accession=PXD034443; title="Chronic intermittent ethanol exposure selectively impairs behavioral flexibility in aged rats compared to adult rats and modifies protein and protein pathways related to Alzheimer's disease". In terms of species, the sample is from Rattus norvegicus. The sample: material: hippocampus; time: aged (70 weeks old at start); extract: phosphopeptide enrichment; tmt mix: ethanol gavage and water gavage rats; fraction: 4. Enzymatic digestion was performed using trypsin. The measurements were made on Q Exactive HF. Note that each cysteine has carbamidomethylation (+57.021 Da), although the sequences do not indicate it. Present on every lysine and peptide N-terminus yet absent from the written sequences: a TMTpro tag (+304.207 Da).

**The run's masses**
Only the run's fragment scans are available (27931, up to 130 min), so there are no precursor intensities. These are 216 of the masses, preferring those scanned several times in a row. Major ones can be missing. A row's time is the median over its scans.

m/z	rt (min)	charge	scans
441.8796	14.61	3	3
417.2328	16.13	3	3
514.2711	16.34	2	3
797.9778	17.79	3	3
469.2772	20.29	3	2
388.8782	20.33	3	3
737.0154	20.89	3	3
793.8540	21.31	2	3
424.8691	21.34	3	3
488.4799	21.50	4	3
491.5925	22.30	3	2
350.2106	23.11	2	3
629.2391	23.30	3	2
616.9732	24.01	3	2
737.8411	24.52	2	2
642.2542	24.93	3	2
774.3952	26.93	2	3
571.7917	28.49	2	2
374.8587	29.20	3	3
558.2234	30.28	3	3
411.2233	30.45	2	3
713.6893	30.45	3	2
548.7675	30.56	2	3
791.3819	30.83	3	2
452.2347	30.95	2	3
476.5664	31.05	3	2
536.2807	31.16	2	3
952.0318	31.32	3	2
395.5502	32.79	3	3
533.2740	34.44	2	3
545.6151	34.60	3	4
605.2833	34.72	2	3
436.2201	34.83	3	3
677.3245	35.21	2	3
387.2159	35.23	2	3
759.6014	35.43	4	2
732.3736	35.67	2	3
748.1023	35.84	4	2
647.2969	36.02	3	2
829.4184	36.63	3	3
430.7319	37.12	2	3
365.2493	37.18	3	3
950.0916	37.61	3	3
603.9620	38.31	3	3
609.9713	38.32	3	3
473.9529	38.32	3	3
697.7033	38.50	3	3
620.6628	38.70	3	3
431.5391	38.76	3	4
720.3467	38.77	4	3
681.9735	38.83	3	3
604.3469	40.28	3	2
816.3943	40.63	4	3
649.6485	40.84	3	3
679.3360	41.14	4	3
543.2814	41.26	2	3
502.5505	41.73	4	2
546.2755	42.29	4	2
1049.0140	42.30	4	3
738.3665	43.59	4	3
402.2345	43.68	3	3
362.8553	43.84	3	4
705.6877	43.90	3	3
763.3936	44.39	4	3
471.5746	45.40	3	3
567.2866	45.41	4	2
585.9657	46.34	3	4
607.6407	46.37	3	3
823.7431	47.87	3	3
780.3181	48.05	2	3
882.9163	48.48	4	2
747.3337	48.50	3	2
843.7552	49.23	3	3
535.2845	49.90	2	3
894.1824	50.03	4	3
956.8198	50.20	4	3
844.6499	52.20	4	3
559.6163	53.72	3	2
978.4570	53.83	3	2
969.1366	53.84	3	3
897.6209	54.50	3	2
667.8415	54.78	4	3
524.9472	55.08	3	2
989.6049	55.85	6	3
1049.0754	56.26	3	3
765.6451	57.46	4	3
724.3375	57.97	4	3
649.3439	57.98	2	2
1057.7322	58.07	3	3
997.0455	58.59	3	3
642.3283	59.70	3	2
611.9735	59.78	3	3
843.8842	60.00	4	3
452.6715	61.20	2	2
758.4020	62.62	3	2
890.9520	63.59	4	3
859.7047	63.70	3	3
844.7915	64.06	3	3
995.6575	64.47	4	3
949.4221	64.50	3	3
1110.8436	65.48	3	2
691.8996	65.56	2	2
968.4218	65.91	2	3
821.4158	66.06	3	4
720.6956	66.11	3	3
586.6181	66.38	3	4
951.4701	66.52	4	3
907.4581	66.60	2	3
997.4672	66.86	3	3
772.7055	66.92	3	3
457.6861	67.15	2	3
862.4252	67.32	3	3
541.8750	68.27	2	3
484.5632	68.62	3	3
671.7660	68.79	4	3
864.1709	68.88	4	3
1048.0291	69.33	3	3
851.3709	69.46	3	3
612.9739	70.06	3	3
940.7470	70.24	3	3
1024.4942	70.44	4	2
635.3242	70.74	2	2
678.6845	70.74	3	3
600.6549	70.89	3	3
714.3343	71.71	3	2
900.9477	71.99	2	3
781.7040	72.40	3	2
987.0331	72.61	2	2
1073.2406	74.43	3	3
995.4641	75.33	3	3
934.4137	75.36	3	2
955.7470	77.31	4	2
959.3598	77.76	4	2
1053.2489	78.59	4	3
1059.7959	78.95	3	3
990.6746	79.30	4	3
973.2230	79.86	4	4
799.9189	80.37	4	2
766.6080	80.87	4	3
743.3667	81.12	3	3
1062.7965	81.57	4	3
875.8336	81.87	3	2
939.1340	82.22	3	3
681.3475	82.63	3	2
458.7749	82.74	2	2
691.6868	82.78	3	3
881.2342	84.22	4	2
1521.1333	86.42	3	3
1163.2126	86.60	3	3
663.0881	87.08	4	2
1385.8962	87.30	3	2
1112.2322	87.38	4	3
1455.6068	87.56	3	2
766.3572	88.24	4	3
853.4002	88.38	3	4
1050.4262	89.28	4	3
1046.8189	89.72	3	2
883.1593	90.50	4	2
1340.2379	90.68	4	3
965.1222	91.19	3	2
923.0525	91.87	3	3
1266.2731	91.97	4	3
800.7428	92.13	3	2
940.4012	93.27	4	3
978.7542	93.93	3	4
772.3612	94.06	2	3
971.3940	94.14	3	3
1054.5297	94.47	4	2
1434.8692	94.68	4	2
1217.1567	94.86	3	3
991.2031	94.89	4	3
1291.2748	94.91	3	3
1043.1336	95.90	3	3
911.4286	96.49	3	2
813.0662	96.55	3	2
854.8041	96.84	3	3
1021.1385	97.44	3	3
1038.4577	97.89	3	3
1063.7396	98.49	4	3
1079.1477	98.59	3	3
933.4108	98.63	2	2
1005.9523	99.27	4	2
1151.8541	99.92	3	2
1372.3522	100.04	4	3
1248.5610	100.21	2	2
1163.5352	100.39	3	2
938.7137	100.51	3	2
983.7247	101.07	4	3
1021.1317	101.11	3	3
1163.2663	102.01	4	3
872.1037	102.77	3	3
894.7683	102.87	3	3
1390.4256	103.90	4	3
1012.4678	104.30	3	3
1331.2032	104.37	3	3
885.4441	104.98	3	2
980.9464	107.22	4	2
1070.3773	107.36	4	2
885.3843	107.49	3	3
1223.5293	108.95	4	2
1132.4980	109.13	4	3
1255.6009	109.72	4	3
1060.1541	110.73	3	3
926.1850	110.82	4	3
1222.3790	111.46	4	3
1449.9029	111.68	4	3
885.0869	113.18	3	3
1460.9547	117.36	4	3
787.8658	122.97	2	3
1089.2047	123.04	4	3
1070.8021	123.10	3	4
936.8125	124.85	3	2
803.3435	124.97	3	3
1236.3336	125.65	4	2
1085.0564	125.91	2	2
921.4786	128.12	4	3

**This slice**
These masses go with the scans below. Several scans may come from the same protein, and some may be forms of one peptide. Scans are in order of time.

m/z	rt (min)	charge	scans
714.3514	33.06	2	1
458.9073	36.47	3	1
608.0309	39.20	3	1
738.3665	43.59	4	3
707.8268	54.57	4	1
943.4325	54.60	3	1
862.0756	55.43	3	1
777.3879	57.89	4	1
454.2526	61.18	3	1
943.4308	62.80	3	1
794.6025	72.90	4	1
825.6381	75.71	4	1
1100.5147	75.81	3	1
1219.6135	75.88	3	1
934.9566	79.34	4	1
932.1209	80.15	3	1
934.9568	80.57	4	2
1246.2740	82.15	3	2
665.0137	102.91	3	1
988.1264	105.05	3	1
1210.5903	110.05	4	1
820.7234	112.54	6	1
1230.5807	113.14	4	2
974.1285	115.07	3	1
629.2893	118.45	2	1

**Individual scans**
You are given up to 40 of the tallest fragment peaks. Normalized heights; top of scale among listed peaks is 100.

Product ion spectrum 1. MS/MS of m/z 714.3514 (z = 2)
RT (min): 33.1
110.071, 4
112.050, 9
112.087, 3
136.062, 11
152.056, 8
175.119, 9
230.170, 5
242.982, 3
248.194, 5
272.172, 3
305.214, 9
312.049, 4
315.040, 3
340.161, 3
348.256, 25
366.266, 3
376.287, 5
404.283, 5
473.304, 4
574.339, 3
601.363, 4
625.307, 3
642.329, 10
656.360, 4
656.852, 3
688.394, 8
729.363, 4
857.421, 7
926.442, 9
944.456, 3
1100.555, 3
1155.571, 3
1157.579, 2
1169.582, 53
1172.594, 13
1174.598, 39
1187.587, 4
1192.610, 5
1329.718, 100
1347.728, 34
Ions assigned: y(1) = 175.119; y(6) = 642.329; y(7) = 729.363; y(9) = 857.421; b(1) = 404.283; y(6)-NH3 = 625.307; y(10)-H3PO4 = 926.442; b(2)-H3PO4 = 473.304; b(4)-H3PO4 = 601.363; b(5)-H3PO4 = 688.394; a(1) = 376.287; immonium R-NH3 = 112.087; intact tag = 305.214
Match: VS[Phospho]GASPGGQQR
Match probability: 99%
From: Synapsin-1 (Syn1, P09951)

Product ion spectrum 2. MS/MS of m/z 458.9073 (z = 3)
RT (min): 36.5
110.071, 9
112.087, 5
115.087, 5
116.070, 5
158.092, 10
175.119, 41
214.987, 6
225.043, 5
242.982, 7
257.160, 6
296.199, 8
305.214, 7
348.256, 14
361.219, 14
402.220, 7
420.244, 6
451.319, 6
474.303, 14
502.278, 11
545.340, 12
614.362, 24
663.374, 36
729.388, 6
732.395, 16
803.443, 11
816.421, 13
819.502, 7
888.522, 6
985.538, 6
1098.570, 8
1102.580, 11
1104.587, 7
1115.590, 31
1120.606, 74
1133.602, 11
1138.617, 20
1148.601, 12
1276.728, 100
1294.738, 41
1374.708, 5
Ions assigned: y(1) = 175.119; y(3) = 361.219; y(4) = 474.303; y(5) = 545.340; b(3) = 663.374; y(1)-NH3 = 158.092; y(2)-NH3 = 257.160; y(6)-H3PO4 = 614.362; y(7)-H3PO4 = 729.388; y(8)-H3PO4 = 816.421; b(4)-H3PO4 = 732.395; b(5)-H3PO4 2+ = 402.220; b(7)-H3PO4 2+ = 502.278; p = 1374.708; immonium R-NH3 = 112.087; intact tag = 305.214
Match: RSDS[Phospho]AISVR
Match probability: 99%
From: TNF receptor associated factor 7 (Traf7, A0A8I6AMJ5)

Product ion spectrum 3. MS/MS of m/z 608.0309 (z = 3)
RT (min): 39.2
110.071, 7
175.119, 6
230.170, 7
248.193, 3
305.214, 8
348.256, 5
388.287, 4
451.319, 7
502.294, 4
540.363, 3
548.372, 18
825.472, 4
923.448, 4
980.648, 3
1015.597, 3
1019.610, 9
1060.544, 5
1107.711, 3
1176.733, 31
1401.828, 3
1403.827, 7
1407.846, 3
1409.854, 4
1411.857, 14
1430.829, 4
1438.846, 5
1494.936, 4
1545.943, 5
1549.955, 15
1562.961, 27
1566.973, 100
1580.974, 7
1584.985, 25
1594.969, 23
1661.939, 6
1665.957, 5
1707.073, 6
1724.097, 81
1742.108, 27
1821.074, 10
Ions assigned: y(1) = 451.319; y(2) = 548.372; b(4) = 1107.711; b(5)-H3PO4 = 1176.733; a(3) = 980.648; intact tag = 305.214
Match: DRKVS[Phospho]PK
Match probability: 90%
From: Vacuolar protein sorting-associated protein 11 homolog (Vps11, D3ZTB4)

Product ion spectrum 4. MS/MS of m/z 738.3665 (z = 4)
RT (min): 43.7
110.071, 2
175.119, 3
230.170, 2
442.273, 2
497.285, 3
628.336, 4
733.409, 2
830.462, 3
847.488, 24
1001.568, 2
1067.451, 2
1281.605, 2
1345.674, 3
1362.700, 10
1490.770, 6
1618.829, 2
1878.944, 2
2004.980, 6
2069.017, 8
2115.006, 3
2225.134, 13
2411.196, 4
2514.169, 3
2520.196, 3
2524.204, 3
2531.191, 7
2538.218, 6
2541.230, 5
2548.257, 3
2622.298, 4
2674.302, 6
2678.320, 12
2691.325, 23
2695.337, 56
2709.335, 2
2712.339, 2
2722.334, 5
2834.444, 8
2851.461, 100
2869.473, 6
Ions assigned: y(1) = 175.119; y(4) = 497.285; y(7) = 847.488; b(1) = 442.273; b(3) = 628.336; b(8) = 1490.770; b(9) = 1618.829; y(6)-NH3 = 733.409; y(7)-NH3 = 830.462; y(12)-H3PO4 = 1362.700; y(17)-H3PO4 = 2225.134; y(19)-H3PO4 = 2411.196; immonium H = 110.071
Match: HADGEKEDQFNGS[Phospho]PPRPQPR
Match probability: 90%
From: Vir like m6A methyltransferase associated (Virma, D3ZKC9)

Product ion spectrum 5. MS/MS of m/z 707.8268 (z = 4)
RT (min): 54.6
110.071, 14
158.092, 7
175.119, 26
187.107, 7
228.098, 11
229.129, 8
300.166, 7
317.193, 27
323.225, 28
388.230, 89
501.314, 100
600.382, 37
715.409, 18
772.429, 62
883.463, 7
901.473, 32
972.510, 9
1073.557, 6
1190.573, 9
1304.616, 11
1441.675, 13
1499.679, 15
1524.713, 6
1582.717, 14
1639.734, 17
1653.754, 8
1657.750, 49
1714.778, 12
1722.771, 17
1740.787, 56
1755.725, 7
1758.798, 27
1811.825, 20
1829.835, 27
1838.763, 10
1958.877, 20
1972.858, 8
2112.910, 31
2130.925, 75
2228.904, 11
Ions assigned: y(1) = 175.119; y(3) = 317.193; y(4) = 388.230; y(5) = 501.314; y(6) = 600.382; y(7) = 715.409; y(8) = 772.429; y(9) = 901.473; y(10) = 972.510; y(11) = 1073.557; b(13) = 1755.725; b(18) = 2228.904; y(1)-NH3 = 158.092; y(2)-NH3 = 229.129; y(3)-NH3 = 300.166; y(9)-H2O = 883.463; b(9)-H3PO4 = 1190.573; b(10)-H3PO4 = 1304.616; b(11)-H3PO4 = 1441.675; b(13)-H3PO4 = 1657.750; b(14)-H3PO4 = 1758.798; b(14)-H2O = 1838.763; b(15)-H3PO4 = 1829.835; b(16)-H3PO4 = 1958.877; b(18)-H3PO4 = 2130.925; immonium H = 110.071
Match: S[Phospho]ASTESGFHNHTDTAEGDVLAAAR
Match probability: 35%
Other candidates: SAS[Phospho]TESGFHNHTDTAEGDVLAAAR (confidence 35%); SASTES[Phospho]GFHNHTDTAEGDVLAAAR (confidence 15%); SAST[Phospho]ESGFHNHTDTAEGDVLAAAR (confidence 15%)
Too few site-determining ions to place the modification firmly.
From: Amyloid-beta A4 precursor protein-binding family A member 1 (Apba1, O35430)

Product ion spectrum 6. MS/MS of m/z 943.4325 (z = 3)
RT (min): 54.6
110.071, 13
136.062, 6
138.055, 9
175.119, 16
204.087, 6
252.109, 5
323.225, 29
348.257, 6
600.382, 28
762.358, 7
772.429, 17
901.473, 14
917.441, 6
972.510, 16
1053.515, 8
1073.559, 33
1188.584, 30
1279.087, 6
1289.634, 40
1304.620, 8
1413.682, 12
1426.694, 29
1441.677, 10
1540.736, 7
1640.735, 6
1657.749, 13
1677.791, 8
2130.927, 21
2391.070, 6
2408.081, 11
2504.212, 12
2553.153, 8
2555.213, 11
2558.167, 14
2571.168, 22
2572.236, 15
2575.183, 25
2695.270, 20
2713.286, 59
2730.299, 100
Ions assigned: y(1) = 175.119; y(6) = 600.382; y(8) = 772.429; y(9) = 901.473; y(10) = 972.510; y(11) = 1073.559; y(12) = 1188.584; y(13) = 1289.634; y(14) = 1426.694; y(15) = 1540.736; y(16) = 1677.791; y(15)-NH3 2+ = 762.358; b(8)-H3PO4 = 1053.515; b(10)-H3PO4 = 1304.620; b(11)-H3PO4 = 1441.677; b(13)-H3PO4 = 1657.749; b(18)-H3PO4 = 2130.927; internal HN = 252.109; immonium H = 110.071
Match: S[Phospho]ASTESGFHNHTDTAEGDVLAAAR
Match probability: 50%
Other candidates: SAS[Phospho]TESGFHNHTDTAEGDVLAAAR (confidence 15%); SASTES[Phospho]GFHNHTDTAEGDVLAAAR (confidence 15%); SAST[Phospho]ESGFHNHTDTAEGDVLAAAR (confidence 10%)
Too few site-determining ions to place the modification firmly.
From: Amyloid-beta A4 precursor protein-binding family A member 1 (Apba1, O35430)

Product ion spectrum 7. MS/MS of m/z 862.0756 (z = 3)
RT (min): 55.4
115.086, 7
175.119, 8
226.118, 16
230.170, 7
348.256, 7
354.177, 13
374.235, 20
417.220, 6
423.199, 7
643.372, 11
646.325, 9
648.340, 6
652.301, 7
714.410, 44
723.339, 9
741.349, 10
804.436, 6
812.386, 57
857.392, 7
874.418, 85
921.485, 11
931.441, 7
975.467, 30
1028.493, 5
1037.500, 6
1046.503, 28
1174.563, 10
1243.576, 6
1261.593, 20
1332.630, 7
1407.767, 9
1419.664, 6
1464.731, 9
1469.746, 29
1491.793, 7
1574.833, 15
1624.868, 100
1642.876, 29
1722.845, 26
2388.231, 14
Ions assigned: y(1) = 175.119; y(4) = 417.220; y(6) = 646.325; y(8) = 874.418; y(9) = 975.467; y(10) = 1046.503; y(11) = 1174.563; y(12) = 1261.593; y(13) = 1332.630; y(14) = 1419.664; b(4) = 741.349; b(5) = 812.386; b(7) = 1037.500; y(8)-NH3 = 857.392; y(10)-H2O = 1028.493; y(12)-H2O = 1243.576; b(3)-H2O = 652.301; b(4)-H3PO4 = 643.372; b(4)-H2O = 723.339; b(5)-H3PO4 = 714.410; internal PQ = 226.118; internal PQQ = 354.177
Match: S[Phospho]PTAAPQQSASQATPMTQGQGR
Match probability: 99%
From: Synapsin-1 (Syn1, P09951)

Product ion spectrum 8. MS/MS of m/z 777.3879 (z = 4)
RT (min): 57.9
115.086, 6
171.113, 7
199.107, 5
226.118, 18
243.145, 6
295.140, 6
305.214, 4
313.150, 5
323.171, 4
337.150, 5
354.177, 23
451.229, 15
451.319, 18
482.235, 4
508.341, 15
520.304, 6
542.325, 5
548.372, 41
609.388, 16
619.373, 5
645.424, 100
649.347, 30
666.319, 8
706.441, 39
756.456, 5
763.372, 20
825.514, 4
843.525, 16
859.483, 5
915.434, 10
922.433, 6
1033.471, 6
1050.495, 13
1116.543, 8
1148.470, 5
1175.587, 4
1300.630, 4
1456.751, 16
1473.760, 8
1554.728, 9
Ions assigned: nothing assigned
Match: none found

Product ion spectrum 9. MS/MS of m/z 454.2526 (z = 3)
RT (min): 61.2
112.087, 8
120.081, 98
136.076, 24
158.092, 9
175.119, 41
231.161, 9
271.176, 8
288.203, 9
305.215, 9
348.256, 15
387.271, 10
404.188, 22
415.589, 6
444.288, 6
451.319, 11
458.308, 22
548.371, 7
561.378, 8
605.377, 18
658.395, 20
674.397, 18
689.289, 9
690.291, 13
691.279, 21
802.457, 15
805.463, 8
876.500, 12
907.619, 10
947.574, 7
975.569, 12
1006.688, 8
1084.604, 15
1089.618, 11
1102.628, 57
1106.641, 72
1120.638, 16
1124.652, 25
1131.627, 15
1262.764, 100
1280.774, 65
Ions assigned: y(1) = 175.119; y(2) = 288.203; y(3) = 387.271; y(4) = 458.308; y(5) = 605.377; b(1) 2+ = 231.161; y(1)-NH3 = 158.092; y(2)-NH3 = 271.176; y(6)-H3PO4 = 674.397; y(7)-H3PO4 = 802.457; b(3)-H3PO4 = 658.395; b(4)-H3PO4 = 805.463; b(5)-H3PO4 = 876.500; b(6)-H3PO4 = 975.569; a(2) = 561.378; immonium R-NH3 = 112.087; immonium F = 120.081; intact tag = 305.215
Match: RQS[Phospho]FAVLR
Match probability: 99%
From: Protein phosphatase Slingshot homolog 3 (Ssh3, Q5XIS1)

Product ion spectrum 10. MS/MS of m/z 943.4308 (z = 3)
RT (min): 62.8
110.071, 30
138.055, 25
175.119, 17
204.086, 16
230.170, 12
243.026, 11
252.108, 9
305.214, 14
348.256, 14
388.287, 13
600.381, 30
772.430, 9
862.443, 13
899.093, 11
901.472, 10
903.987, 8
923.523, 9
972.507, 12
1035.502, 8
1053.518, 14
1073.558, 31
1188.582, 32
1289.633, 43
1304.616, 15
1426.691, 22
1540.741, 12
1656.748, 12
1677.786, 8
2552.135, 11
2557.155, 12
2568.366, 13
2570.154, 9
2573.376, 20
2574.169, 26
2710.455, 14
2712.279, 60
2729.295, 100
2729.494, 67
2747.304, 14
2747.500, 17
Ions assigned: y(1) = 175.119; y(6) = 600.381; y(8) = 772.430; y(9) = 901.472; y(10) = 972.507; y(11) = 1073.558; y(12) = 1188.582; y(13) = 1289.633; y(14) = 1426.691; y(15) = 1540.741; y(16) = 1677.786; b(8)-H3PO4 = 1053.518; b(10)-H3PO4 = 1304.616; immonium H = 110.071; intact tag = 305.214
Match: S[Phospho]ASTESGFHNHTDTAEGDVLAAAR
Match probability: 50%
Other candidates: SAS[Phospho]TESGFHNHTDTAEGDVLAAAR (confidence 15%); SASTES[Phospho]GFHNHTDTAEGDVLAAAR (confidence 10%); SAST[Phospho]ESGFHNHTDTAEGDVLAAAR (confidence 10%)
Too few site-determining ions to place the modification firmly.
From: Amyloid-beta A4 precursor protein-binding family A member 1 (Apba1, O35430)

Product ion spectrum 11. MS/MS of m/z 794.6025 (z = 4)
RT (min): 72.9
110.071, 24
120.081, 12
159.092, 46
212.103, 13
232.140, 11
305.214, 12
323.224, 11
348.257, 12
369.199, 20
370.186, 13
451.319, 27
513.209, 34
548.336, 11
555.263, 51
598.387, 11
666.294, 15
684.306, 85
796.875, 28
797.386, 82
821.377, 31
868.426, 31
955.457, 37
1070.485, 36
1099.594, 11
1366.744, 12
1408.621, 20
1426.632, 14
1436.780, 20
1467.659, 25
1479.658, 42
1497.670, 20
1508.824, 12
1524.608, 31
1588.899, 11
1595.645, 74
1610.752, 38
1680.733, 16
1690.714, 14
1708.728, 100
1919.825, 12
Ions assigned: y(2) = 232.140; y(3) = 369.199; y(5) = 555.263; y(6) = 684.306; y(7) = 797.386; y(8) = 868.426; y(9) = 955.457; y(10) = 1070.485; y(14) = 1467.659; b(10) = 1524.608; b(11) = 1595.645; b(12) = 1708.728; b(15) = 1919.825; y(6)-H2O = 666.294; b(5)-H3PO4 = 821.377; b(10)-H3PO4 = 1426.632; b(11)-H3PO4 = 1497.670; b(12)-H3PO4 = 1610.752; b(12)-H2O = 1690.714; a(1) = 348.257; a(12) = 1680.733; internal PGG = 212.103; internal PGGWD = 513.209; immonium H = 110.071; immonium W = 159.092; intact tag = 305.214
Match: ACESS[Phospho]PQDHQALPGGWDSAIEGEHGR
Match probability: 65%
Other candidates: ACES[Phospho]SPQDHQALPGGWDSAIEGEHGR (confidence 30%)
Too few site-determining ions to place the modification firmly.
From: tRNA methyltransferase 10 homolog A (Trmt10a, Q4KLI2)

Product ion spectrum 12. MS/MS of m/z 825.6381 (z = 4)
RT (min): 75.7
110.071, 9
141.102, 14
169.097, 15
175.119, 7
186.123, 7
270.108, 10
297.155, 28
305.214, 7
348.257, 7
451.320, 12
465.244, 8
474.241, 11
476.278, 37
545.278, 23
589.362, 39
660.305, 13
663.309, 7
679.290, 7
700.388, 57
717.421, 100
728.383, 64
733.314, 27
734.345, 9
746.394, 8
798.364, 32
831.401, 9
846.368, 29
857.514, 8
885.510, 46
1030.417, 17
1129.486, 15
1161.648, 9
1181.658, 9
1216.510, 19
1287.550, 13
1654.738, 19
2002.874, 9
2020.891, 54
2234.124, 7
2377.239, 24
Ions assigned: y(1) = 175.119; y(6) = 474.241; y(7) = 545.278; y(8) = 660.305; y(10) = 846.368; b(2) = 476.278; b(3) = 589.362; b(4) = 717.421; b(6) = 885.510; b(9) = 1181.658; y(12)-H2O = 1030.417; y(13)-H2O = 1129.486; y(14)-H3PO4 = 1216.510; y(15)-H3PO4 = 1287.550; y(19)-H3PO4 = 1654.738; y(23)-H3PO4 = 2020.891; b(4)-NH3 = 700.388; a(6) = 857.514; internal PA-CO = 141.102; internal PA = 169.097; internal PGD = 270.108; internal QPA = 297.155; internal PAPAQ = 465.244; intact tag = 305.214
Match: GNLQPAPAQPPGDPAAQAS[Phospho]VSN[Deamidated]GEDAGGGAGR
Match probability: 90%
From: Ubiquitin domain-containing protein UBFD1 (Ubfd1, A6I8V8)

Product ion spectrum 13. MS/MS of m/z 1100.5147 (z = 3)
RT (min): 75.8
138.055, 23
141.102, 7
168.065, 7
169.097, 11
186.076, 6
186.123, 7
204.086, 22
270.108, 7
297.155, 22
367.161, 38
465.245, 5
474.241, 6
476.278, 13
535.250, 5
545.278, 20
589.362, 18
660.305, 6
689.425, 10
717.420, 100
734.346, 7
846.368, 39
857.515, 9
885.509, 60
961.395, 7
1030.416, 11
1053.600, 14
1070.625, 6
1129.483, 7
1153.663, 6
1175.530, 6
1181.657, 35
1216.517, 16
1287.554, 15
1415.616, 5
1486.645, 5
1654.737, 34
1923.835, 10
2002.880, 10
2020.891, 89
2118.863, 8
The same neutral mass as scan 12, at another charge and at about the same time. Shared peaks include scan 12's b(3), b(4), b(6), b(9), y(6), y(7), y(8) and y(10).
Ions assigned: y(6) = 474.241; y(7) = 545.278; y(8) = 660.305; y(10) = 846.368; y(11) = 961.395; y(23) = 2118.863; b(2) = 476.278; b(3) = 589.362; b(4) = 717.420; b(6) = 885.509; b(8) = 1053.600; b(9) = 1181.657; y(12)-H2O = 1030.416; y(13)-H2O = 1129.483; y(14)-H3PO4 = 1216.517; y(15)-H3PO4 = 1287.554; y(16)-H3PO4 = 1415.616; y(17)-H3PO4 = 1486.645; y(19)-H3PO4 = 1654.737; y(22)-H3PO4 = 1923.835; y(23)-H3PO4 = 2020.891; a(4) = 689.425; a(6) = 857.515; a(9) = 1153.663; internal PA-CO = 141.102; internal PA = 169.097; internal PGD = 270.108; internal QPA = 297.155; internal PPGD = 367.161; internal PAPAQ = 465.245; internal PPGDPA = 535.250
Match: GNLQPAPAQPPGDPAAQAS[Phospho]VSN[Deamidated]GEDAGGGAGR
Match probability: 90%
From: Ubiquitin domain-containing protein UBFD1 (Ubfd1, A6I8V8)

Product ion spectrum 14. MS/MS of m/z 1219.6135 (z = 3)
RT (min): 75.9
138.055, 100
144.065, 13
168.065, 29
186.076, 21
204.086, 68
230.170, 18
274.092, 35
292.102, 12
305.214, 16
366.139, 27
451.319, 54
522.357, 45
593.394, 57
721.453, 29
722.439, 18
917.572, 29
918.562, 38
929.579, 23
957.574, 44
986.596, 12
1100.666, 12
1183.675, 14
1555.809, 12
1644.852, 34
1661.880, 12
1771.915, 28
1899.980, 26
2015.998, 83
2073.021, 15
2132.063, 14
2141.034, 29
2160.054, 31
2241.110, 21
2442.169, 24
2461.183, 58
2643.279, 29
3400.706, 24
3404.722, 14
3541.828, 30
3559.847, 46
Ions assigned: y(1) = 451.319; y(2) = 522.357; y(3) = 593.394; y(4) = 721.453; y(6) = 917.572; b(6) = 957.574; b(8) = 1183.675; b(14) = 1771.915; b(15) = 1899.980; y(7)-H2O = 986.596; y(8)-NH3 = 1100.666; b(12)-NH3 = 1555.809; b(18)-H2O = 2141.034; b(19)-NH3 = 2241.110; b(21)-H3PO4 = 2442.169; a(6) = 929.579; intact tag = 305.214
Match: ARPSQLPEQSSSAQQN[Deamidated]GSVS[Phospho]DISPVQAAK
Match probability: 65%
Other candidates: ARPSQLPEQSSSAQQNGSVSDIS[Phospho]PVQAAK at M+1 (confidence 15%); ARPSQLPEQ[Deamidated]SSSAQQNGSVS[Phospho]DISPVQAAK (confidence 5%)
From: Kinesin-like protein (rCG_44775, A6I5I0)

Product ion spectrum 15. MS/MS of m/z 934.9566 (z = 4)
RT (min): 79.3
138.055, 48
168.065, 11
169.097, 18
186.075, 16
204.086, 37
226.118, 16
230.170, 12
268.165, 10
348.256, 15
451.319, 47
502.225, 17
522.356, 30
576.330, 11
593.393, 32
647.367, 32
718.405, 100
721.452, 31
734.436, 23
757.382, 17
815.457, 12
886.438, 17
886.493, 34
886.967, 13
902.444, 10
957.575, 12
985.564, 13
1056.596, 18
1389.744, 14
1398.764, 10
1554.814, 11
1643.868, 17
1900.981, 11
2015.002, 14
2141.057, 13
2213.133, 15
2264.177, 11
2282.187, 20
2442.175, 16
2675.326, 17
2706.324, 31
Ions assigned: y(1) = 451.319; y(2) = 522.356; y(3) = 593.393; y(4) = 721.452; b(6) = 957.575; b(10) = 1398.764; b(13) = 1643.868; b(16) = 2015.002; b(9)-H2O 2+ = 647.367; b(12)-H2O = 1554.814; b(18)-H3PO4 = 2141.057; a(1) = 348.256
Match: ARPSQLPEQSSSAQQN[Deamidated]GS[Phospho]VS[Phospho]DISPVQAAK
Match probability: 50%
Other candidates: ARPSQLPEQSSSAQ[Deamidated]QNGS[Phospho]VS[Phospho]DISPVQAAK (confidence 25%); ARPSQLPEQSSSAQQ[Deamidated]NGS[Phospho]VS[Phospho]DISPVQAAK (confidence 5%)
From: Kinesin-like protein (rCG_44775, A6I5I0)

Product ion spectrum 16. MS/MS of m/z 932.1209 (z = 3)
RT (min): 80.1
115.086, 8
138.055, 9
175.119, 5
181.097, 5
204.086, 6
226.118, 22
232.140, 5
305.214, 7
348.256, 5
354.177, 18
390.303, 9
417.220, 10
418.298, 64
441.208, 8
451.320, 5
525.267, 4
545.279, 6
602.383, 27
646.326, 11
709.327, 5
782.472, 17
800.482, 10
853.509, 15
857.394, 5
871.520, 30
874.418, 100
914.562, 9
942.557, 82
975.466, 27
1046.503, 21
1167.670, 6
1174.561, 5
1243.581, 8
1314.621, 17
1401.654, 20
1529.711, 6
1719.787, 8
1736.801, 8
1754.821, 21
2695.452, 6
Against scan 7, the neutral mass is about 210.14 Da heavier. Recurring here: scan 7's y(1), y(4), y(6), y(8), y(9), y(10) and y(11).
Ions assigned: y(1) = 175.119; y(2) = 232.140; y(4) = 417.220; y(5) = 545.279; y(6) = 646.326; y(8) = 874.418; y(9) = 975.466; y(10) = 1046.503; y(11) = 1174.561; b(1) = 418.298; b(3) = 602.383; b(5) = 800.482; b(6) = 871.520; b(7) = 942.557; b(9) = 1167.670; y(8)-NH3 = 857.394; y(12)-H3PO4 = 1243.581; y(13)-H3PO4 = 1314.621; y(14)-H3PO4 = 1401.654; y(15)-H3PO4 = 1529.711; y(17)-H3PO4 = 1754.821; b(5)-H2O = 782.472; b(6)-H2O = 853.509; a(1) = 390.303; a(7) = 914.562; internal PQ = 226.118; internal PQQ = 354.177; internal PQQS = 441.208; internal PSPTAA = 525.267; intact tag = 305.214
Match: LPSPTAAPQQSAS[Phospho]QATPMTQGQGR
Match probability: 95%
From: Synapsin-1 (Syn1, P09951)

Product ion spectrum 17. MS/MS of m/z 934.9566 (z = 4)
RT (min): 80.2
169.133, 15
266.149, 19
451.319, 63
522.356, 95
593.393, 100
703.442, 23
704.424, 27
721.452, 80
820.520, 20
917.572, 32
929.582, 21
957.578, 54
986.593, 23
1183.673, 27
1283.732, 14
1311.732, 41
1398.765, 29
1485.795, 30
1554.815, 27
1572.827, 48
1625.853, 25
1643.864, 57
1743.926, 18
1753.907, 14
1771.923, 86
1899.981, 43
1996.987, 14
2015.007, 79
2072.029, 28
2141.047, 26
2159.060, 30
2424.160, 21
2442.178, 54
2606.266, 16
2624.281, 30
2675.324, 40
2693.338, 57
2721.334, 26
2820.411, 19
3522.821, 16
Ions assigned: y(1) = 451.319; y(2) = 522.356; y(3) = 593.393; y(4) = 721.452; y(5) = 820.520; y(6) = 917.572; b(6) = 957.578; b(8) = 1183.673; b(9) = 1311.732; b(10) = 1398.765; b(11) = 1485.795; b(12) = 1572.827; b(13) = 1643.864; b(14) = 1771.923; b(15) = 1899.981; b(16) = 2015.007; b(17) = 2072.029; y(4)-H2O = 703.442; y(4)-NH3 = 704.424; y(7)-H3PO4 = 986.593; b(12)-H2O = 1554.815; b(13)-H2O = 1625.853; b(14)-H2O = 1753.907; b(16)-H2O = 1996.987; b(18)-H3PO4 = 2141.047; b(21)-H3PO4 = 2442.178; a(6) = 929.582; a(9) = 1283.732; a(14) = 1743.926
Match: ARPSQLPEQSSSAQQN[Deamidated]GS[Phospho]VSDIS[Phospho]PVQAAK
Match probability: 85%
From: Kinesin-like protein (rCG_44775, A6I5I0)

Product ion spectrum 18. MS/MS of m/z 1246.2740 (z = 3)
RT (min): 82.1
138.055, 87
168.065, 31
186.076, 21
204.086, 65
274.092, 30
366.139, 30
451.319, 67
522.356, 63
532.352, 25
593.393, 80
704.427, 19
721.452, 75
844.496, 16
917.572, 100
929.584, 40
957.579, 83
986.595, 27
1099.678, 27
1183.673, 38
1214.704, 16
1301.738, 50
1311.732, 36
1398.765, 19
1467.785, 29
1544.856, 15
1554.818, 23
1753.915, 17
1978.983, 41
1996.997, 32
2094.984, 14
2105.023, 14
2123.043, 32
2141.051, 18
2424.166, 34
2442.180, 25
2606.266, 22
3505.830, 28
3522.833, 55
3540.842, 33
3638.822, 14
Same neutral mass as scan 17, at another charge, but 2 min later. A modification may sit on another residue here, which would move the fragments between the two sites. Shared peaks include that scan's b(8), b(9), b(10), y(1), y(2), y(3), y(4) and y(6).
Ions assigned: y(1) = 451.319; y(2) = 522.356; y(3) = 593.393; y(4) = 721.452; y(6) = 917.572; b(2) = 532.352; b(5) = 844.496; b(6) = 957.579; b(8) = 1183.673; b(9) = 1311.732; b(10) = 1398.765; b(16) = 2094.984; y(4)-NH3 = 704.427; y(7)-H3PO4 = 986.595; y(8)-H3PO4 = 1099.678; y(9)-H3PO4 = 1214.704; y(10)-H3PO4 = 1301.738; y(13)-H3PO4 = 1544.856; b(11)-H3PO4 = 1467.785; b(12)-H3PO4 = 1554.818; b(14)-H3PO4 = 1753.915; b(16)-H3PO4 = 1996.997; b(18)-H3PO4 = 2141.051; b(21)-H3PO4 = 2442.180; a(6) = 929.584
Match: ARPSQLPEQSS[Phospho]SAQQN[Deamidated]GSVSDIS[Phospho]PVQAAK
Match probability: 90%
From: Kinesin-like protein (rCG_44775, A6I5I0)

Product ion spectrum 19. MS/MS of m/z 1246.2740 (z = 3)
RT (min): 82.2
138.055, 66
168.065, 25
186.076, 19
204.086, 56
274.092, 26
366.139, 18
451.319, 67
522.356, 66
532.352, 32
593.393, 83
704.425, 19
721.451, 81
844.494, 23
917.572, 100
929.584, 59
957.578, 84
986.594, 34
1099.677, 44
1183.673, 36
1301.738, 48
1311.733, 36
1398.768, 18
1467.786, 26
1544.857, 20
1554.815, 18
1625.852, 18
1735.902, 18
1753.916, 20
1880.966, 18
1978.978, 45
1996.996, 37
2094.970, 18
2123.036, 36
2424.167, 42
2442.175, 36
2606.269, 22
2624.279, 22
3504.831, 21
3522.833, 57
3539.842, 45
The same precursor as scan 18 and at about the same time. Shared peaks include that scan's b(9), b(10), b(16), y(1), y(2), y(3), y(4) and y(6).
Ions assigned: y(1) = 451.319; y(2) = 522.356; y(3) = 593.393; y(4) = 721.451; y(6) = 917.572; b(2) = 532.352; b(5) = 844.494; b(6) = 957.578; b(8) = 1183.673; b(9) = 1311.733; b(10) = 1398.768; b(16) = 2094.970; y(4)-NH3 = 704.425; y(7)-H3PO4 = 986.594; y(8)-H3PO4 = 1099.677; y(10)-H3PO4 = 1301.738; y(13)-H3PO4 = 1544.857; b(11)-H3PO4 = 1467.786; b(12)-H3PO4 = 1554.815; b(13)-H3PO4 = 1625.852; b(14)-H3PO4 = 1753.916; b(16)-H3PO4 = 1996.996; b(21)-H3PO4 = 2442.175; a(6) = 929.584
Match: ARPSQLPEQSS[Phospho]SAQQN[Deamidated]GSVSDIS[Phospho]PVQAAK
Match probability: 90%
From: Kinesin-like protein (rCG_44775, A6I5I0)

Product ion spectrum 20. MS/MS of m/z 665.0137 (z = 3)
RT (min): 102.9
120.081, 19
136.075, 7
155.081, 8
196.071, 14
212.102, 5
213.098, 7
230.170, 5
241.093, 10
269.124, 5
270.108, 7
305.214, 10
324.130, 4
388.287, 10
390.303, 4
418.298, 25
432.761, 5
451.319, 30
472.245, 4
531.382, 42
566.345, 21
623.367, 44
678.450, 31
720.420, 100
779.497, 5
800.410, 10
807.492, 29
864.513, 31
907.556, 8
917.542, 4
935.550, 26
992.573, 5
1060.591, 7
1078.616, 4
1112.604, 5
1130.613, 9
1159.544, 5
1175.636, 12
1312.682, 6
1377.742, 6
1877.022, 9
Ions assigned: y(1) = 451.319; y(2) = 566.345; y(3) = 623.367; y(4) = 720.420; b(1) = 418.298; b(2) = 531.382; b(3) = 678.450; b(4) = 807.492; b(5) = 864.513; b(6) = 935.550; b(7) = 992.573; b(6)-H2O = 917.542; b(9)-H3PO4 = 1175.636; a(1) = 390.303; a(4) = 779.497; a(6) = 907.556; internal PG = 155.081; internal NP = 212.102; internal NPG = 269.124; internal PGD = 270.108; immonium F = 120.081; intact tag = 305.214
Match: LLFEGAGS[Phospho]NPGDK
Match probability: 99%
From: V-type proton ATPase subunit (Atp6v0d1, Q5M7T6)

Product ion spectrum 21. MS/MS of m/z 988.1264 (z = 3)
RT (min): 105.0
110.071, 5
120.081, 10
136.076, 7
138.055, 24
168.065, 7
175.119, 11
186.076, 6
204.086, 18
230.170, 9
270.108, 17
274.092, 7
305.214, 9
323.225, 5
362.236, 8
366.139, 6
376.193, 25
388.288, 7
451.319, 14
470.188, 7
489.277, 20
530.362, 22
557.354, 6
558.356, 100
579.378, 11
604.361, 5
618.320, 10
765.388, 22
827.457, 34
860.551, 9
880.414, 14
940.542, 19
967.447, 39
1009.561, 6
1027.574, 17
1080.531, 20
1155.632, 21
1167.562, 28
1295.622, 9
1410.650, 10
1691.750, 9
Ions assigned: y(1) = 175.119; y(3) = 376.193; y(4) = 489.277; y(5) = 618.320; y(6) = 765.388; y(7) = 880.414; y(8) = 967.447; y(9) = 1080.531; y(10) = 1167.562; y(11) = 1295.622; y(12) = 1410.650; b(1) = 362.236; b(3) = 558.356; b(6) = 827.457; b(7) = 940.542; b(8) = 1027.574; b(9) = 1155.632; b(8)-H2O = 1009.561; a(3) = 530.362; internal PGD = 270.108; immonium F = 120.081; intact tag = 305.214
Match: GPVPGDLSQTS[Phospho]EDQSLSDFEISNR
Match probability: 70%
Other candidates: GPVPGDLSQT[Phospho]SEDQSLSDFEISNR (confidence 25%)
Too few site-determining ions to place the modification firmly.
From: Sorting nexin 29 (Tnfrsf17, D3ZKQ8)

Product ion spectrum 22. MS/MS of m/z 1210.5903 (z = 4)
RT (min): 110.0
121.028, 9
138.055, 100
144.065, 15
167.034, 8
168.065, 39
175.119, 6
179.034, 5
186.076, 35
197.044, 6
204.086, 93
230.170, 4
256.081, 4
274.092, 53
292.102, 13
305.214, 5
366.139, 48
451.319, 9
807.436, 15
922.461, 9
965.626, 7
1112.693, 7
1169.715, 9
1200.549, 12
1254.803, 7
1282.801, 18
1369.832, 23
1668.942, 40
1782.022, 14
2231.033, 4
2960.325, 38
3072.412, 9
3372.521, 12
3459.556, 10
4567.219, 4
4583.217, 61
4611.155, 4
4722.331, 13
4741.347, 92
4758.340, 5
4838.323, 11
Ions assigned: y(1) = 175.119; y(7) = 807.436; y(8) = 922.461; y(10) = 1200.549; b(3) = 965.626; b(4) = 1112.693; b(5) = 1169.715; b(6) = 1282.801; b(7) = 1369.832; b(10) = 1668.942; b(11) = 1782.022; y(27)-H3PO4 = 2960.325; y(31)-H3PO4 = 3372.521; y(32)-H3PO4 = 3459.556; b(37)-H3PO4 = 4567.219; a(6) = 1254.803; intact tag = 305.214
Match: VKEFGISPSDIPFSQGSGSRPDLS[Phospho]PSYDYDDFSPSITR
Match probability: 40%
Other candidates: VKEFGISPSDIPFSQGSGSRPDLSPS[Phospho]YDYDDFSPSITR (confidence 15%); VKEFGISPSDIPFSQGSGS[Phospho]RPDLSPSYDYDDFSPSITR (confidence 10%); VKEFGISPSDIPFS[Phospho]QGSGSRPDLSPSYDYDDFSPSITR (confidence 10%)
Too few site-determining ions to place the modification firmly.
From: Kinesin-like protein (rCG_44775, A6I5I0), if the peptide is right

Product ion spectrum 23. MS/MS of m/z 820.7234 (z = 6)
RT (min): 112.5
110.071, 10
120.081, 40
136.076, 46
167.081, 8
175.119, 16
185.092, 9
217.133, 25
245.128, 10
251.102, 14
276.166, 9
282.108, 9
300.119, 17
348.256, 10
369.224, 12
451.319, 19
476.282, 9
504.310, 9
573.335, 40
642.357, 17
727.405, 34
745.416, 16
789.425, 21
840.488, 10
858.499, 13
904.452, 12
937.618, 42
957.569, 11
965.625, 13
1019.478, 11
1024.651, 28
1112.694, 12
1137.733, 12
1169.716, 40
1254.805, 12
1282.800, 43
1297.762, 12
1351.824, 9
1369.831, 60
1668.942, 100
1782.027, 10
Ions assigned: y(1) = 175.119; y(2) = 276.166; y(4) = 476.282; y(5) = 573.335; b(3) = 965.625; b(4) = 1112.694; b(5) = 1169.716; b(6) = 1282.800; b(7) = 1369.831; b(10) = 1668.942; b(11) = 1782.027; y(6)-H3PO4 = 642.357; y(7)-H3PO4 = 789.425; y(8)-H3PO4 = 904.452; y(9)-H3PO4 = 1019.478; b(7)-H2O = 1351.824; a(6) = 1254.805; internal SP-H2O = 167.081; internal SP = 185.092; internal PF-CO = 217.133; internal PF = 245.128; internal SY = 251.102; internal PSD-H2O = 282.108; internal PSD = 300.119; immonium F = 120.081; immonium Y = 136.076
Match: VKEFGISPSDIPFSQGSGSRPDLS[Phospho]PSYDYDDFS[Phospho]PSITR
Match probability: 40%
Other candidates: VKEFGISPSDIPFS[Phospho]QGSGSRPDLSPSYDYDDFS[Phospho]PSITR (confidence 10%); VKEFGISPSDIPFSQGSGS[Phospho]RPDLSPSYDYDDFS[Phospho]PSITR (confidence 10%); VKEFGISPSDIPFSQGS[Phospho]GSRPDLSPSYDYDDFS[Phospho]PSITR (confidence 10%)
Too few site-determining ions to place the modification firmly.
From: Kinesin-like protein (rCG_44775, A6I5I0), if the peptide is right

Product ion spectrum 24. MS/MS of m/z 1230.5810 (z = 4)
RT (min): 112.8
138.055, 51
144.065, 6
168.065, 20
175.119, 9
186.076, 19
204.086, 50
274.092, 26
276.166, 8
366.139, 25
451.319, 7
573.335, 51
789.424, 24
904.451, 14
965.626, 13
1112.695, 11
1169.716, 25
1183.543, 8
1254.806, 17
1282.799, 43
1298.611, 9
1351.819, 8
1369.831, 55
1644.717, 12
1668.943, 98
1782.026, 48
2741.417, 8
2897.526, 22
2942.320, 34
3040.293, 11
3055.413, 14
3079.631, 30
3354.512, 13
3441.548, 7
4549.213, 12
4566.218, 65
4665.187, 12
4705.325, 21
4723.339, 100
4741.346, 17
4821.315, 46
Ions assigned: y(1) = 175.119; y(2) = 276.166; y(5) = 573.335; b(3) = 965.626; b(4) = 1112.695; b(5) = 1169.716; b(6) = 1282.799; b(7) = 1369.831; b(10) = 1668.943; b(11) = 1782.026; b(22) = 2897.526; y(7)-H3PO4 = 789.424; y(8)-H3PO4 = 904.451; y(14)-H3PO4 = 1644.717; y(27)-H3PO4 = 3040.293; b(7)-H2O = 1351.819; b(24)-H3PO4 = 3079.631; a(6) = 1254.806
Match: VKEFGISPSDIPFSQGSGSRPDLS[Phospho]PSYDYDDFS[Phospho]PSITR
Match probability: 80%
From: Kinesin-like protein (rCG_44775, A6I5I0), if the peptide is right

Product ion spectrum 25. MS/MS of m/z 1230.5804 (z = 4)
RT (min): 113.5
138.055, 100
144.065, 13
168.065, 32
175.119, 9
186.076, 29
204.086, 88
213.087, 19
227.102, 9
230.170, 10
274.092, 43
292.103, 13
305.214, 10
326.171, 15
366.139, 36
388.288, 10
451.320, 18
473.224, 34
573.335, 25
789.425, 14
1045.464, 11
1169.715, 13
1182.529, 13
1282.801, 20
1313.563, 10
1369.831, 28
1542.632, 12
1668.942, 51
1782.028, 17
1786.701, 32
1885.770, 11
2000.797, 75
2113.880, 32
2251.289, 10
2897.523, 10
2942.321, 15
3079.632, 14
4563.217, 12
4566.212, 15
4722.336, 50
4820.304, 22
Ions assigned: y(1) = 175.119; y(5) = 573.335; b(5) = 1169.715; b(6) = 1282.801; b(7) = 1369.831; b(10) = 1668.942; b(11) = 1782.028; b(22) = 2897.523; y(7)-H3PO4 = 789.425; b(24)-H3PO4 = 3079.632; internal DIP = 326.171; intact tag = 305.214
Match: VKEFGISPSDIPFSQGSGSRPDLS[Phospho]PSYDYDDFS[Phospho]PSITR
Match probability: 75%
Other candidates: VKEFGISPSDIPFSQGSGSRPDLSPS[Phospho]YDYDDFS[Phospho]PSITR (confidence 5%)
Too few site-determining ions to place the modification firmly.
From: Kinesin-like protein (rCG_44775, A6I5I0), if the peptide is right

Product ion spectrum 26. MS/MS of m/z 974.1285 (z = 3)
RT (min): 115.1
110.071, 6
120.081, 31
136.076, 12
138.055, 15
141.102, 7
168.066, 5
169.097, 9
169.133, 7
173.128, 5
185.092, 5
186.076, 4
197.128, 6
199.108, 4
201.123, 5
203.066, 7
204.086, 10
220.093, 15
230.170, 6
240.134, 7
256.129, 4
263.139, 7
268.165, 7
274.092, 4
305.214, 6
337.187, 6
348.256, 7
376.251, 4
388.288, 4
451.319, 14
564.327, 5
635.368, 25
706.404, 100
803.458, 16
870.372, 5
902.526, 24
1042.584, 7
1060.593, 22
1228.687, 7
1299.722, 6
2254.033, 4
Ions assigned: y(2) = 220.093; b(1) = 376.251; b(3) = 564.327; b(4) = 635.368; b(5) = 706.404; b(6) = 803.458; b(7) = 902.526; b(9) = 1060.593; b(11) = 1228.687; b(12) = 1299.722; y(2)-NH3 = 203.066; b(9)-H2O = 1042.584; a(1) = 348.256; internal AP-CO = 141.102; internal AP = 169.097; internal PV-CO = 169.133; internal SL-CO = 173.128; internal SP = 185.092; internal PV = 197.128; internal SL = 201.123; internal AAP = 240.134; internal ASP = 256.129; internal APV = 268.165; internal PAAP = 337.187; immonium F = 120.081; intact tag = 305.214
Match: ASTAAPVASPAAPS[Phospho]PGSSGGGGFFSSLSN
Match probability: 50%
Other candidates: ASTAAPVASPAAPSPGSSGGGGFFS[Phospho]SLSN (confidence 10%); ASTAAPVASPAAPSPGSS[Phospho]GGGGFFSSLSN (confidence 10%); ASTAAPVASPAAPSPGS[Phospho]SGGGGFFSSLSN (confidence 10%)
Too few site-determining ions to place the modification firmly.
From: Synapsin-1 (Syn1, P09951), if the peptide is right

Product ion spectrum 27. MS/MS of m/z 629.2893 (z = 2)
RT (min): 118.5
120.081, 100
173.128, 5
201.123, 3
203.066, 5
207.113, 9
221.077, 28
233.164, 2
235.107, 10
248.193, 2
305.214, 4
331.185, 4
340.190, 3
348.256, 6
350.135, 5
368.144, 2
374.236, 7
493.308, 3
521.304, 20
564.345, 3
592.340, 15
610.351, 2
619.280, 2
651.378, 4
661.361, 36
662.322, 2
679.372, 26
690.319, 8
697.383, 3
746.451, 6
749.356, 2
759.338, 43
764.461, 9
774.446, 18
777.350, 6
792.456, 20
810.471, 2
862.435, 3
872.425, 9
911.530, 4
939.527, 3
Ions assigned: y(2) = 221.077; y(3) = 368.144; b(2) = 619.280; b(3) = 690.319; b(4) = 777.350; y(2)-H2O = 203.066; y(3)-H2O = 350.135; b(2)-H3PO4 = 521.304; b(3)-H3PO4 = 592.340; b(4)-H3PO4 = 679.372; b(4)-H2O = 759.338; b(5)-H3PO4 = 792.456; b(5)-H2O = 872.425; b(6)-H3PO4 = 939.527; a(3) = 662.322; a(4) = 749.356; internal SL-CO = 173.128; internal SL = 201.123; internal FS-CO = 207.113; internal FS = 235.107; immonium F = 120.081; intact tag = 305.214
Match: S[Phospho]FASLFSD
Match probability: 99%
From: Synapsin-1 (Syn1, P09951) (or a close relative)

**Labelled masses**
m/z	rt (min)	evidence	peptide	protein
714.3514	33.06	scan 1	VS[Phospho]GASPGGQQR	Syn1
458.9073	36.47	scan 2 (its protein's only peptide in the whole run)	RSDS[Phospho]AISVR	Traf7 (rests on one peptide)
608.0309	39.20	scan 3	DRKVS[Phospho]PK	Vps11
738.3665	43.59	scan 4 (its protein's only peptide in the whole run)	HADGEKEDQFNGS[Phospho]PPRPQPR	Virma (rests on one peptide)
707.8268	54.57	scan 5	S[Phospho]ASTESGFHNHTDTAEGDVLAAAR (site uncertain)	Apba1
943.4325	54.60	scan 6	S[Phospho]ASTESGFHNHTDTAEGDVLAAAR (site uncertain)	Apba1
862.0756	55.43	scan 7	S[Phospho]PTAAPQQSASQATPMTQGQGR	Syn1
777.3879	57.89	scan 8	not assigned	-
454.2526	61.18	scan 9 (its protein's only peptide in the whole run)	RQS[Phospho]FAVLR	Ssh3 (rests on one peptide)
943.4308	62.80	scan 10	S[Phospho]ASTESGFHNHTDTAEGDVLAAAR (site uncertain)	Apba1
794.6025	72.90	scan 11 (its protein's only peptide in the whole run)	ACESS[Phospho]PQDHQALPGGWDSAIEGEHGR (site uncertain)	Trmt10a (rests on one peptide)
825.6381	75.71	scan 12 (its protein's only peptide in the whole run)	GNLQPAPAQPPGDPAAQAS[Phospho]VSN[Deamidated]GEDAGGGAGR	Ubfd1 (rests on one peptide)
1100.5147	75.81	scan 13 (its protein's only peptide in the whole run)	GNLQPAPAQPPGDPAAQAS[Phospho]VSN[Deamidated]GEDAGGGAGR	Ubfd1 (rests on one peptide)
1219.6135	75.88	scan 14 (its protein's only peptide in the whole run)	ARPSQLPEQSSSAQQN[Deamidated]GSVS[Phospho]DISPVQAAK (modification uncertain)	Kinesin-like protein (A6I5I0) (rests on one peptide)
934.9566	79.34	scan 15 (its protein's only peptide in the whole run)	ARPSQLPEQSSSAQQN[Deamidated]GS[Phospho]VS[Phospho]DISPVQAAK (uncertain)	Kinesin-like protein (A6I5I0) (rests on one peptide)
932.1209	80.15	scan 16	LPSPTAAPQQSAS[Phospho]QATPMTQGQGR	Syn1
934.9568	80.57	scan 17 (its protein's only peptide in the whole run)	ARPSQLPEQSSSAQQN[Deamidated]GS[Phospho]VSDIS[Phospho]PVQAAK	Kinesin-like protein (A6I5I0) (rests on one peptide)
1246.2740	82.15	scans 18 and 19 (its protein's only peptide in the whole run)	ARPSQLPEQSS[Phospho]SAQQN[Deamidated]GSVSDIS[Phospho]PVQAAK	Kinesin-like protein (A6I5I0) (rests on one peptide)
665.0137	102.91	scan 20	LLFEGAGS[Phospho]NPGDK	Atp6v0d1
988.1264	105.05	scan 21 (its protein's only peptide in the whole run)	GPVPGDLSQTS[Phospho]EDQSLSDFEISNR (site uncertain)	Tnfrsf17 (rests on one peptide)
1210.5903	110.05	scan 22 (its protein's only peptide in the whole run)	VKEFGISPSDIPFSQGSGSRPDLS[Phospho]PSYDYDDFSPSITR (only a guess)	Kinesin-like protein (A6I5I0), if the peptide is right (rests on one peptide)
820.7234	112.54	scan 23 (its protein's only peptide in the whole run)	VKEFGISPSDIPFSQGSGSRPDLS[Phospho]PSYDYDDFS[Phospho]PSITR (only a guess)	Kinesin-like protein (A6I5I0), if the peptide is right (rests on one peptide)
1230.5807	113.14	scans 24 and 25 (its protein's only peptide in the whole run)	VKEFGISPSDIPFSQGSGSRPDLS[Phospho]PSYDYDDFS[Phospho]PSITR (uncertain)	Kinesin-like protein (A6I5I0), if the peptide is right (rests on one peptide)
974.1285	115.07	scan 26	ASTAAPVASPAAPS[Phospho]PGSSGGGGFFSSLSN (only a guess)	Syn1, if the peptide is right
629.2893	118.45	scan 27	S[Phospho]FASLFSD	Syn1 (or a close relative)

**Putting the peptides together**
- Scans 1, 7, 16 and 27: 4 peptides of Synapsin-1 (Syn1, P09951). These scans cover residues 506-529, 575-585 and 697-704 of its 704 residues. 1 of the peptides could also come from a close relative. Scan 26 may belong here too.